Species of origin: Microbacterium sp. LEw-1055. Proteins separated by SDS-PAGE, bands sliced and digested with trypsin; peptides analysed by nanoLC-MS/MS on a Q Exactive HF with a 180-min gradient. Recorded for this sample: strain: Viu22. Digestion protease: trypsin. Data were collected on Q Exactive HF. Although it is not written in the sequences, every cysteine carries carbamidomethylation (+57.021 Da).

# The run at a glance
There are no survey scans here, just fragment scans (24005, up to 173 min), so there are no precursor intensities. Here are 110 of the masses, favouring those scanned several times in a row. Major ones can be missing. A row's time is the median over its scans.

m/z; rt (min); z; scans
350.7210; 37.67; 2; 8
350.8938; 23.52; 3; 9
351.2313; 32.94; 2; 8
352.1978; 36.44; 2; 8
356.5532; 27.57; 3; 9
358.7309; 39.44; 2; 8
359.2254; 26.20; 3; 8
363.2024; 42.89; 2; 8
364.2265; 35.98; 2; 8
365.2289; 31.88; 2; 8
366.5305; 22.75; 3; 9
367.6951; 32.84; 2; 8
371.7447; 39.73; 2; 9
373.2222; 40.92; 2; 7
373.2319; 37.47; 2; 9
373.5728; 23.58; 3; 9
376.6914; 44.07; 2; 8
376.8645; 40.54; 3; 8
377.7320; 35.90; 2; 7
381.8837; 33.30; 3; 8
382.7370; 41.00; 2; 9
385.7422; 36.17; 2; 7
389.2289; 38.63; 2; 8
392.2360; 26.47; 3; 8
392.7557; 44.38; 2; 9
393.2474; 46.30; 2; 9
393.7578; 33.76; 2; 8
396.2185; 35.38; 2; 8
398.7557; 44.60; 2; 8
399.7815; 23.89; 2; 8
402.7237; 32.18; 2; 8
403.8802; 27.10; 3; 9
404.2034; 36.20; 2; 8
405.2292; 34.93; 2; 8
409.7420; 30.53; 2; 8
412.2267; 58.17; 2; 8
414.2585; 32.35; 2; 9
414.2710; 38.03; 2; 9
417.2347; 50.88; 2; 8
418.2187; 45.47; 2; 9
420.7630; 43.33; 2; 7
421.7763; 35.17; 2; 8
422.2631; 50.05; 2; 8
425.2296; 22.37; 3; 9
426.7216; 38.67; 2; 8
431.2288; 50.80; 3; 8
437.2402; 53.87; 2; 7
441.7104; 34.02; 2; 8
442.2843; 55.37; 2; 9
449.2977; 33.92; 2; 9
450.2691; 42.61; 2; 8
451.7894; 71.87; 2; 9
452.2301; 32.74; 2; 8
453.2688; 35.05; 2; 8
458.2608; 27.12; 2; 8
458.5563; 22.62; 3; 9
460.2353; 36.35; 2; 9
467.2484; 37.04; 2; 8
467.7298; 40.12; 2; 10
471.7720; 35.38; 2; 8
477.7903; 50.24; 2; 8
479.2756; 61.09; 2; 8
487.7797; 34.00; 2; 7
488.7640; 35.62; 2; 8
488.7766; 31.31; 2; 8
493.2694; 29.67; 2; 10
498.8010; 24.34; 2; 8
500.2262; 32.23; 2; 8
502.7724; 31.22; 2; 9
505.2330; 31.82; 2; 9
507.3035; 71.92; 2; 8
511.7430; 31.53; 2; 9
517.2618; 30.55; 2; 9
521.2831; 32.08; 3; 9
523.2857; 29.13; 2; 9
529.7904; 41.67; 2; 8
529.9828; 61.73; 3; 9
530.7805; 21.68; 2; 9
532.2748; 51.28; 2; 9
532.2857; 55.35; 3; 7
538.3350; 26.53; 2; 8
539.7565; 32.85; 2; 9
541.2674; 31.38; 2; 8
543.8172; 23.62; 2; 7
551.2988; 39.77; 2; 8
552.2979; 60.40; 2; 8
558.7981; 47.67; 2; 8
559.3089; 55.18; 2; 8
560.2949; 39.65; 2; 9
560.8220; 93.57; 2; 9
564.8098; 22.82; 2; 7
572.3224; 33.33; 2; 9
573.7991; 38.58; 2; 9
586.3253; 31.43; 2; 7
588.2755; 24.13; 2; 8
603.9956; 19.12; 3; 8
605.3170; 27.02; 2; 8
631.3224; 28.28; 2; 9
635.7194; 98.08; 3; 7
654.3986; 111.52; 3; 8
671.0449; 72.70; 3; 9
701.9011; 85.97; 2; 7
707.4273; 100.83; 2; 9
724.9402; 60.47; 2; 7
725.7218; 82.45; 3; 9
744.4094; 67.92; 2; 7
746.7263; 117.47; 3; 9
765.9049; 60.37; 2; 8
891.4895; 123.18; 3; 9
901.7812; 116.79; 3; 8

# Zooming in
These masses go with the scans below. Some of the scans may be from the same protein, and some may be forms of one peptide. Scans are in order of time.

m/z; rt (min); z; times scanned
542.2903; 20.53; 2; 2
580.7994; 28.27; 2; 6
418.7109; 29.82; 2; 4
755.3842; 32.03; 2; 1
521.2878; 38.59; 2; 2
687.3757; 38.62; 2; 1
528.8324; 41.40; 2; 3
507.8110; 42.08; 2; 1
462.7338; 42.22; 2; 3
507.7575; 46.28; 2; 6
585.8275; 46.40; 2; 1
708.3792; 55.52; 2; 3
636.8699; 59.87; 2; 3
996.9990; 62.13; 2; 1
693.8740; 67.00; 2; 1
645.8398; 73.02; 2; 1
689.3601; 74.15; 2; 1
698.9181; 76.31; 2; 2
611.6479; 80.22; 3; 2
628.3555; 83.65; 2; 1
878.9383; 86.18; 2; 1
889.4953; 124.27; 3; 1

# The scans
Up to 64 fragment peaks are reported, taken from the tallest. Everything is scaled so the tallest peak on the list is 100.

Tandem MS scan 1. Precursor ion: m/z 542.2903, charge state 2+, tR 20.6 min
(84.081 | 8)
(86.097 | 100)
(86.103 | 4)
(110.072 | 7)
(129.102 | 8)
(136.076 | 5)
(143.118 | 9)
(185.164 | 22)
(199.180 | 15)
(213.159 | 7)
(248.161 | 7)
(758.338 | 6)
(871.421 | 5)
What each peak is: 86.097 [imm L/I], 110.072 [imm H], 185.164 [a2], 213.159 [b2], 758.338 [y6], 871.421 [y7]
Possible identities:
1. IVINNHMSR (90%)
Source protein: a variant or close relative of Multifunctional oxoglutarate decarboxylase/oxoglutarate dehydrogenase thiamine pyrophosphate-binding subunit/dihydrolipoyllysine-residue succinyltransferase subunit (F6W70_06085, A0AAD3ZZE2, Microbacterium maritypicum)

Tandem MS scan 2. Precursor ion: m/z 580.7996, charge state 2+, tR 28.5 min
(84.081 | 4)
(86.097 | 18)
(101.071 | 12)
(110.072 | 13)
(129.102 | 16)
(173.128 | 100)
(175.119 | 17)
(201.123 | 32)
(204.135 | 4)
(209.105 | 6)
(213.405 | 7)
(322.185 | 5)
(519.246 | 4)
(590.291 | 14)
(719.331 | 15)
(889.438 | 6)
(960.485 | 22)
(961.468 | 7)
What each peak is: 86.097 [imm L/I], 173.128 [a2], 175.119 [y1], 201.123 [b2], 590.291 [y5], 719.331 [y6], 889.438 [y8]
Possible identities:
1. TVAGLEANTER (99%)

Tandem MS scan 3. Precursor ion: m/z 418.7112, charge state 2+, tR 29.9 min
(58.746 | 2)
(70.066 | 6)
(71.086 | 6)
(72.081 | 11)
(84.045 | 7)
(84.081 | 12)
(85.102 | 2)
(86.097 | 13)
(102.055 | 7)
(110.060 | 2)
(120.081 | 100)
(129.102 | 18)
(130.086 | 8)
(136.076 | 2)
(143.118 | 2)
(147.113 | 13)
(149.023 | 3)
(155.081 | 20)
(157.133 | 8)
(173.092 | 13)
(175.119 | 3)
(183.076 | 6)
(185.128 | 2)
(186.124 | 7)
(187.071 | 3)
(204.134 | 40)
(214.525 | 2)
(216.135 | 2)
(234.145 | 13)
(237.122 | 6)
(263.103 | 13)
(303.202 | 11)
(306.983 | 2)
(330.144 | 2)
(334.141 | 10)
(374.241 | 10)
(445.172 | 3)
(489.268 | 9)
What each peak is: 72.081 [imm V], 84.045 [imm E-H2O], 84.081 [imm K-NH3], 102.055 [a1], 120.081 [imm F], 129.102 [y1-H2O], 130.086 [y1-NH3], 147.113 [y1], 173.092 [a2], 183.076 [b2-H2O], 186.124 [y2-H2O], 187.071 [internal-DA], 204.134 [y2], 263.103 [internal-FD], 303.202 [y3], 330.144 [b3-H2O], 334.141 [internal-AFD], 374.241 [y4], 445.172 [b4-H2O], 489.268 [y5]
Possible identities:
1. EAFDAVGK (99%)

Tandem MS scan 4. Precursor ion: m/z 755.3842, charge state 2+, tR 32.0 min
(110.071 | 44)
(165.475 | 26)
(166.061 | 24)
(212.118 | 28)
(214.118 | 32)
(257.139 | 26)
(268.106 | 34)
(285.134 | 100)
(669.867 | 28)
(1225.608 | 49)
What each peak is: 110.071 [imm H], 257.139 [a2], 285.134 [b2], 1225.608 [y11]
Possible identities:
1. FHPVFTAHPTEAR (60%)
Source protein: Phosphoenolpyruvate carboxylase (ppc, A0A4Y4BB56, Microbacterium maritypicum), if the peptide is right

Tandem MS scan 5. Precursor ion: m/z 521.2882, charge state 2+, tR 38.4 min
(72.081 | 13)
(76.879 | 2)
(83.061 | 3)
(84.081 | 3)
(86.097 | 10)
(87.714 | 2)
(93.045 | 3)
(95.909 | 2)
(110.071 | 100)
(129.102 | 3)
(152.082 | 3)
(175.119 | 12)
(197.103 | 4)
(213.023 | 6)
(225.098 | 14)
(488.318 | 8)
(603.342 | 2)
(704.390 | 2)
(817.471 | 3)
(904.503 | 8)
What each peak is: 72.081 [imm V], 86.097 [imm L/I], 110.071 [imm H], 175.119 [y1], 197.103 [a2], 225.098 [b2], 488.318 [y4], 603.342 [y5], 704.390 [y6], 817.471 [y7], 904.503 [y8]
Possible identities:
1. HSLTDLTVR (99%)
Source protein: Imidazoleglycerol-phosphate dehydratase HisB (hisB, A0ACD4B9Y8, Microbacterium maritypicum)

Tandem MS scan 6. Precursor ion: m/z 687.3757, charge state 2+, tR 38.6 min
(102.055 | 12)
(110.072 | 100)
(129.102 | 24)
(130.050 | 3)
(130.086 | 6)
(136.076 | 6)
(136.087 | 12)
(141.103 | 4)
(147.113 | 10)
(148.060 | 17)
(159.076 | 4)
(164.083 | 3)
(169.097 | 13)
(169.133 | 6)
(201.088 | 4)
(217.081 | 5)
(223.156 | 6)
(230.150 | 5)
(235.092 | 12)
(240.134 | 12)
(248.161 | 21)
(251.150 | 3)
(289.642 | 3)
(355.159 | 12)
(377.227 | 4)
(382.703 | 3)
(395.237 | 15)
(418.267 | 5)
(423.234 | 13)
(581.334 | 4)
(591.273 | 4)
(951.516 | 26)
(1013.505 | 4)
What each peak is: 110.072 [imm H], 129.102 [y1-H2O], 130.086 [y1-NH3], 136.076 [imm Y], 147.113 [y1], 223.156 [internal-LH-CO], 230.150 [y2-H2O], 248.161 [y2], 251.150 [internal-LH], 395.237 [a4], 418.267 [y4], 423.234 [b4], 581.334 [y5], 951.516 [y9], 1013.505 [b10]
Possible identities:
1. ATLHPSSVYGITK (99%)

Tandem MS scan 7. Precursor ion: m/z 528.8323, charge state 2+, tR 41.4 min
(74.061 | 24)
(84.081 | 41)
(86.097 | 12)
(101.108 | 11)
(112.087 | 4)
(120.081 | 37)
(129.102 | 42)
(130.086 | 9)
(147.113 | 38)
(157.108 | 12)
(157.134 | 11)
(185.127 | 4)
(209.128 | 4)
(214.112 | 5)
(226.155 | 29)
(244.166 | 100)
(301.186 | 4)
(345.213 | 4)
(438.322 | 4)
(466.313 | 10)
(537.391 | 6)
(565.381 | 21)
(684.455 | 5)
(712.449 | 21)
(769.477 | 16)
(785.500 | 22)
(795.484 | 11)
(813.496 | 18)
What each peak is: 74.061 [imm T], 84.081 [imm K-NH3], 86.097 [imm L/I], 101.108 [imm K], 112.087 [imm R-NH3], 120.081 [imm F], 129.102 [y1-H2O], 130.086 [y1-NH3], 147.113 [y1], 226.155 [y2-H2O], 244.166 [y2], 345.213 [y3], 466.313 [b4], 537.391 [a5], 565.381 [b5], 684.455 [a6], 712.449 [b6], 785.500 [a7], 795.484 [b7-H2O], 813.496 [b7]
Possible identities:
1. RPLVVFTPK (99%)
Source protein: a variant or close relative of Multifunctional oxoglutarate decarboxylase/oxoglutarate dehydrogenase thiamine pyrophosphate-binding subunit/dihydrolipoyllysine-residue succinyltransferase subunit (F6W70_06085, A0AAD3ZZE2, Microbacterium maritypicum)

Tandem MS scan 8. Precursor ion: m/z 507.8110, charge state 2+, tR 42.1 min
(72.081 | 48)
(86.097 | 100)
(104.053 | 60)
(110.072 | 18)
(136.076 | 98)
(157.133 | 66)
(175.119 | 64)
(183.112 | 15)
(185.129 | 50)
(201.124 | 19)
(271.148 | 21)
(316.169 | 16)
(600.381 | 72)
What each peak is: 72.081 [imm V], 86.097 [imm L/I], 104.053 [imm M], 157.133 [a2], 175.119 [y1], 183.112 [internal-SI-H2O], 185.129 [b2], 201.124 [internal-SI], 316.169 [b3], 600.381 [y5]
Possible identities:
1. ALMVPSIKR (98%)
Source protein: Multifunctional oxoglutarate decarboxylase/oxoglutarate dehydrogenase thiamine pyrophosphate-binding subunit/dihydrolipoyllysine-residue succinyltransferase subunit (F6W70_06085, A0AAD3ZZE2, Microbacterium maritypicum)

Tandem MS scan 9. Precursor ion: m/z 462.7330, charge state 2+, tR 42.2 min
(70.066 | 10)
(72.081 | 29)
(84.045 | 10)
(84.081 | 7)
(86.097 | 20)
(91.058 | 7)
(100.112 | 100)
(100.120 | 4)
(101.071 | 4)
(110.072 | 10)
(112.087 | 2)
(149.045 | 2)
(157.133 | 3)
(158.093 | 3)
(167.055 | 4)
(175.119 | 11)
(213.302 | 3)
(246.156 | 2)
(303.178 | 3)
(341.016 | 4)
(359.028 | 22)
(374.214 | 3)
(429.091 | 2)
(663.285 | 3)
What each peak is: none made
Possible identities: unidentified

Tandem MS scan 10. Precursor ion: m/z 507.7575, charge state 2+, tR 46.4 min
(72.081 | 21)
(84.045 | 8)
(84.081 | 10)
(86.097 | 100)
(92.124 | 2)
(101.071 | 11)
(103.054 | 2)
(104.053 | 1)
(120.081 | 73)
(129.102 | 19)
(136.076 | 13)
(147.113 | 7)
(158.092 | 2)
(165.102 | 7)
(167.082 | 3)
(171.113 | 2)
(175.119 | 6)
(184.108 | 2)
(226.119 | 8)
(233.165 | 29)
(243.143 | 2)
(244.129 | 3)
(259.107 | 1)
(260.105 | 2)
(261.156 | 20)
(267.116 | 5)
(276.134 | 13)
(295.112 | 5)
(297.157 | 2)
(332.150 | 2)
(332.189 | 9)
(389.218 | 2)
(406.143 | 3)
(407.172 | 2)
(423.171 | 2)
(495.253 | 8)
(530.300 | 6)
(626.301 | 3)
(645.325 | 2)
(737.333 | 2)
What each peak is: 84.045 [imm Q-NH3], 84.081 [imm K-NH3], 86.097 [imm L/I], 101.071 [imm Q], 104.053 [imm M], 120.081 [imm F], 129.102 [y1-H2O], 136.076 [imm Y], 147.113 [y1], 233.165 [a2], 243.143 [y2-H2O], 244.129 [y2-NH3], 260.105 [internal-QM], 261.156 [b2], 267.116 [internal-MY-CO], 276.134 [internal-FQ], 295.112 [internal-MY], 332.189 [y3], 389.218 [b3], 407.172 [internal-FQM], 423.171 [internal-QMY], 495.253 [y4], 626.301 [y5], 737.333 [b6-NH3]
Possible identities:
1. IFQMYANK (99%)

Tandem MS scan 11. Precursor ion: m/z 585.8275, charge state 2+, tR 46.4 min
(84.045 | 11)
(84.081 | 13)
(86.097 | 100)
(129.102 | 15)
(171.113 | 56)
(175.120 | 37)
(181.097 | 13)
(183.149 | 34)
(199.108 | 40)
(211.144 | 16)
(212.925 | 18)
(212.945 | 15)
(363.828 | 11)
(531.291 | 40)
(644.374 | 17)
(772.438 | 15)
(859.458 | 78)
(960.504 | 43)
What each peak is: 84.045 [imm E-H2O], 86.097 [imm L/I], 171.113 [internal-IG], 175.120 [y1], 181.097 [internal-PT-H2O], 183.149 [a2], 199.108 [internal-PT], 211.144 [b2], 531.291 [y5], 644.374 [y6], 772.438 [y8], 859.458 [y9], 960.504 [y10]
Possible identities:
1. LPTSGAIGEAVR (99%)

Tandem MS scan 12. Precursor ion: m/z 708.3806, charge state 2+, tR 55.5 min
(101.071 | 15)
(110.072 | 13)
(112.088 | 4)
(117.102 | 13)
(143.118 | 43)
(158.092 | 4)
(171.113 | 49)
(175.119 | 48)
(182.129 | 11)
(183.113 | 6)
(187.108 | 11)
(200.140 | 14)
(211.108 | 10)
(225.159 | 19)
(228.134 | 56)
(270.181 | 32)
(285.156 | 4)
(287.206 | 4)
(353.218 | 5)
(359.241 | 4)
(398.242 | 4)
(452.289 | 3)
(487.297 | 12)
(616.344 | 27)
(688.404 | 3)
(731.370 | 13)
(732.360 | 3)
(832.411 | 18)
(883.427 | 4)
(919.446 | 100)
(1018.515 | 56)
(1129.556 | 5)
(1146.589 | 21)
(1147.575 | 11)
What each peak is: 101.071 [imm Q], 112.088 [imm R-NH3], 158.092 [y1-NH3], 175.119 [y1], 187.108 [b2], 359.241 [y3], 487.297 [y4], 616.344 [y5], 731.370 [y6], 832.411 [y7]
Possible identities:
1. VSPVTVTDEQALR at M+1 (90%)

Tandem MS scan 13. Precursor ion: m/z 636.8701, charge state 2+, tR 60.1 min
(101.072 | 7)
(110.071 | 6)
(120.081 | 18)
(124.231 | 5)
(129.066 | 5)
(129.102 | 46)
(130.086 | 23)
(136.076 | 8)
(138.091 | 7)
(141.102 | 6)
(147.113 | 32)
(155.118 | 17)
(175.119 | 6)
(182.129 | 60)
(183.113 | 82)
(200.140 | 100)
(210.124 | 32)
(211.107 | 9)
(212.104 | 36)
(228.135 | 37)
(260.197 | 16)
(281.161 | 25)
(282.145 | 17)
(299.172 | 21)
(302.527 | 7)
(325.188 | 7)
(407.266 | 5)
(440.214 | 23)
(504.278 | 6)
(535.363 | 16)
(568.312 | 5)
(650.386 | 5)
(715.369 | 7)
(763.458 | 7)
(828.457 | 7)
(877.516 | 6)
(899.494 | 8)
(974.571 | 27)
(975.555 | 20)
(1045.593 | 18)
What each peak is: 101.072 [a1], 120.081 [imm F], 129.102 [y1-H2O], 130.086 [y1-NH3], 147.113 [y1], 200.140 [a2], 210.124 [b2-H2O], 211.107 [b2-NH3], 212.104 [internal-PN], 228.135 [b2], 260.197 [y2], 281.161 [b3-H2O], 282.145 [b3-NH3], 299.172 [b3], 325.188 [internal-PNL], 407.266 [y3], 440.214 [internal-PNLD], 504.278 [internal-LDKF], 535.363 [y4], 568.312 [internal-PNLDK], 650.386 [y5], 877.516 [y7], 974.571 [y8]
Possible identities:
1. QVAPNLDKFLK (99%)

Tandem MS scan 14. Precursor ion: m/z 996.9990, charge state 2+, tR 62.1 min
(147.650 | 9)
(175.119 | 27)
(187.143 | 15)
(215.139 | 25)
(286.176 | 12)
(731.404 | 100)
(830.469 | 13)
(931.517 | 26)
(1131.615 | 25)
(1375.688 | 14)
What each peak is: 175.119 [y1], 187.143 [a2], 215.139 [b2], 286.176 [b3], 731.404 [y7], 830.469 [y8], 931.517 [y9], 1131.615 [y11], 1375.688 [y13]
Possible identities:
1. TLAANM(+15.99)DESLTVPTATSVR (90%)
Source protein: Multifunctional oxoglutarate decarboxylase/oxoglutarate dehydrogenase thiamine pyrophosphate-binding subunit/dihydrolipoyllysine-residue succinyltransferase subunit (F6W70_06085, A0AAD3ZZE2, Microbacterium maritypicum)

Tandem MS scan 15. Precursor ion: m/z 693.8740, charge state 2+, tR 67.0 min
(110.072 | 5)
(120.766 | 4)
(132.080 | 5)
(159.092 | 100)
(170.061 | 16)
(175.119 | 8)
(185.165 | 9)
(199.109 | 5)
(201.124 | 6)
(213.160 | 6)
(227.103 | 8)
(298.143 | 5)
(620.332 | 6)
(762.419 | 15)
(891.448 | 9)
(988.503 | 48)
What each peak is: 159.092 [imm W], 175.119 [y1], 185.165 [a2], 199.109 [internal-PE-CO], 213.160 [b2], 227.103 [internal-PE], 620.332 [y6], 762.419 [y8], 891.448 [y9], 988.503 [y10]
Possible identities:
1. IVWPEAAGSSTLR (99%)

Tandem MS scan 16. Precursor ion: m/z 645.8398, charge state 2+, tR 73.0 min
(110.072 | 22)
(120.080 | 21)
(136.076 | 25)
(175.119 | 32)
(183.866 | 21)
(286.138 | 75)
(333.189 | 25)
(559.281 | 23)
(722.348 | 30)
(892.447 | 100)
What each peak is: 136.076 [imm Y], 175.119 [y1], 286.138 [b3], 333.189 [y3], 559.281 [y5], 722.348 [y6], 892.447 [y8]
Possible identities:
1. GDLLGIYPEGTR (99%)
Source protein: 1-acyl-sn-glycerol-3-phosphate acyltransferase (NMQ05_07100, A0ACD4BAP8, Microbacterium maritypicum)

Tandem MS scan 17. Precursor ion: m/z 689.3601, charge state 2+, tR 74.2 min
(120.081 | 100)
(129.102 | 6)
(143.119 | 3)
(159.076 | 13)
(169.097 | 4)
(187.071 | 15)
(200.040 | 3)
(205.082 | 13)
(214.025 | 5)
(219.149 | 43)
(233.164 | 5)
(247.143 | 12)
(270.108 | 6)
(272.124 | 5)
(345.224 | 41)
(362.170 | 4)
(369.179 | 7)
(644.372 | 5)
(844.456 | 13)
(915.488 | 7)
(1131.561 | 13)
What each peak is: none made
Possible identities: not identified

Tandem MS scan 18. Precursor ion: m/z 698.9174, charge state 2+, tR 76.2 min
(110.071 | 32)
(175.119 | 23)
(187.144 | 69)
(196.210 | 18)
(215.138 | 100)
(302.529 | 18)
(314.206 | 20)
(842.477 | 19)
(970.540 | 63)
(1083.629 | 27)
What each peak is: 175.119 [y1], 187.144 [a2], 215.138 [b2], 314.206 [b3], 842.477 [y9], 970.540 [y11], 1083.629 [y12]
Possible identities:
1. TLVIGAGGQLGAALR (90%)

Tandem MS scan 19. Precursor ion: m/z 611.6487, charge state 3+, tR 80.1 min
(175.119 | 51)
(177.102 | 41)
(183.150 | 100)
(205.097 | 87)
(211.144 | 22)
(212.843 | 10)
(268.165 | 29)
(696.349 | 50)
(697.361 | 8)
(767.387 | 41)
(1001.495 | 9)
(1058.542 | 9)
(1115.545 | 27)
What each peak is: 175.119 [y1], 177.102 [a2], 183.150 [internal-PL-CO], 205.097 [b2], 211.144 [internal-PL], 268.165 [internal-PLG], 696.349 [y6], 767.387 [y7], 1001.495 [y9], 1115.545 [y11]
Possible identities:
1. FGVPLGFGGPHAGYMAVR (90%)
Source protein: Glycine dehydrogenase (decarboxylating) (gcvP, A0A147EZP8, Microbacterium testaceum)

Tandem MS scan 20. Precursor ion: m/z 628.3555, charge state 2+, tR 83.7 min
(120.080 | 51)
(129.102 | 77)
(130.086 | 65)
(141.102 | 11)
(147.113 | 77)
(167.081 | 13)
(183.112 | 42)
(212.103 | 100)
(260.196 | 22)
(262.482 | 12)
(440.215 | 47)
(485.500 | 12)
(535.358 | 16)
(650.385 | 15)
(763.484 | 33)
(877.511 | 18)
Against scan 13, this peptide measures about 17.03 Da lighter. The peaks in common include scan 13's y1, y2, y4, y5 and y7.
What each peak is: 120.080 [imm F], 129.102 [y1-H2O], 130.086 [y1-NH3], 147.113 [y1], 183.112 [a2], 212.103 [internal-PN], 260.196 [y2], 440.215 [internal-PNLD], 535.358 [y4], 650.385 [y5], 877.511 [y7]
Possible identities:
1. (-17.03)-QVAPNLDKFLK (99%)

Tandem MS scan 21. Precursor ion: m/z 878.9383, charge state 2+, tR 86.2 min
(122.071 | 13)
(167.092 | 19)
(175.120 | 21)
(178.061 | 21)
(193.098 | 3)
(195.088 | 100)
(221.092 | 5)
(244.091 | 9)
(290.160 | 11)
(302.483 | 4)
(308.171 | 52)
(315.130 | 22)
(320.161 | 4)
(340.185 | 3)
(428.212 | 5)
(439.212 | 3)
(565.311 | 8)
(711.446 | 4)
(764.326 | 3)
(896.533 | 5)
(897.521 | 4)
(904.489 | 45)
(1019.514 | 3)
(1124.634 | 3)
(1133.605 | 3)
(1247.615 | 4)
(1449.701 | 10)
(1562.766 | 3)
What each peak is: 167.092 [a2], 175.120 [y1], 195.088 [b2], 290.160 [b3-H2O], 308.171 [b3], 340.185 [internal-PLE], 439.212 [b4], 565.311 [y4], 904.489 [y7], 1019.514 [y8], 1247.615 [y10], 1449.701 [y12]
Possible identities:
1. GHLMADIDPLEYVQR (99%)
Source protein: Multifunctional oxoglutarate decarboxylase/oxoglutarate dehydrogenase thiamine pyrophosphate-binding subunit/dihydrolipoyllysine-residue succinyltransferase subunit (F6W70_06085, A0AAD3ZZE2, Microbacterium maritypicum)

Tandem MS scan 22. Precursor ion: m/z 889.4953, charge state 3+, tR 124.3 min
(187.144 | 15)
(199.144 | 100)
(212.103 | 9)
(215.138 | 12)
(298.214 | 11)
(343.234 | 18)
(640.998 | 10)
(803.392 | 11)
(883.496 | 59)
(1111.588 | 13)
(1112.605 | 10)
What each peak is: 187.144 [internal-TI-CO], 199.144 [b2], 215.138 [internal-TI], 298.214 [b3], 343.234 [y3], 883.496 [y9], 1111.588 [y11]
Possible identities:
1. VVVPVSFTEAALGATIEVPTLGGDPVK (60%)

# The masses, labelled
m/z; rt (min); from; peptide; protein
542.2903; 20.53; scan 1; IVINNHMSR; a variant or close relative of Multifunctional oxoglutarate decarboxylase/oxoglutarate dehydrogenase thiamine pyrophosphate-binding subunit/dihydrolipoyllysine-residue succinyltransferase subunit (A0AAD3ZZE2)
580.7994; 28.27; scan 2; TVAGLEANTER; -
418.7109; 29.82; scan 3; EAFDAVGK; -
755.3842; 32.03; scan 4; FHPVFTAHPTEAR (uncertain); ppc, if the peptide is right
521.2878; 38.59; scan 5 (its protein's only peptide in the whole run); HSLTDLTVR; hisB (rests on one peptide)
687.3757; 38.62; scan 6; ATLHPSSVYGITK; -
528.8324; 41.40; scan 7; RPLVVFTPK; a variant or close relative of Multifunctional oxoglutarate decarboxylase/oxoglutarate dehydrogenase thiamine pyrophosphate-binding subunit/dihydrolipoyllysine-residue succinyltransferase subunit (A0AAD3ZZE2)
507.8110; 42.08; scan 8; ALMVPSIKR; Multifunctional oxoglutarate decarboxylase/oxoglutarate dehydrogenase thiamine pyrophosphate-binding subunit/dihydrolipoyllysine-residue succinyltransferase subunit (A0AAD3ZZE2)
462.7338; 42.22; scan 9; no label; -
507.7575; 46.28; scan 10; IFQMYANK; -
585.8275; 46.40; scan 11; LPTSGAIGEAVR; -
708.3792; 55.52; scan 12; VSPVTVTDEQALR at M+1; -
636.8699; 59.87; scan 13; QVAPNLDKFLK; -
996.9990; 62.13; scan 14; TLAANM(+15.99)DESLTVPTATSVR; Multifunctional oxoglutarate decarboxylase/oxoglutarate dehydrogenase thiamine pyrophosphate-binding subunit/dihydrolipoyllysine-residue succinyltransferase subunit (A0AAD3ZZE2)
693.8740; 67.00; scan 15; IVWPEAAGSSTLR; -
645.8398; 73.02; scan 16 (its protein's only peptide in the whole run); GDLLGIYPEGTR; 1-acyl-sn-glycerol-3-phosphate acyltransferase (A0ACD4BAP8) (rests on one peptide)
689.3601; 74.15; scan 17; no label; -
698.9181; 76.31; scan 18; TLVIGAGGQLGAALR; -
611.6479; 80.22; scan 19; FGVPLGFGGPHAGYMAVR; gcvP
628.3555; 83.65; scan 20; (-17.03)-QVAPNLDKFLK; -
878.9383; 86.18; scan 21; GHLMADIDPLEYVQR; Multifunctional oxoglutarate decarboxylase/oxoglutarate dehydrogenase thiamine pyrophosphate-binding subunit/dihydrolipoyllysine-residue succinyltransferase subunit (A0AAD3ZZE2)
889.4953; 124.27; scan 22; VVVPVSFTEAALGATIEVPTLGGDPVK (uncertain); -

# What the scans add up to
- Scans 1, 7, 8, 14 and 21: 5 peptides of Multifunctional oxoglutarate decarboxylase/oxoglutarate dehydrogenase thiamine pyrophosphate-binding subunit/dihydrolipoyllysine-residue succinyltransferase subunit (F6W70_06085, A0AAD3ZZE2, Microbacterium maritypicum) or of its close relatives.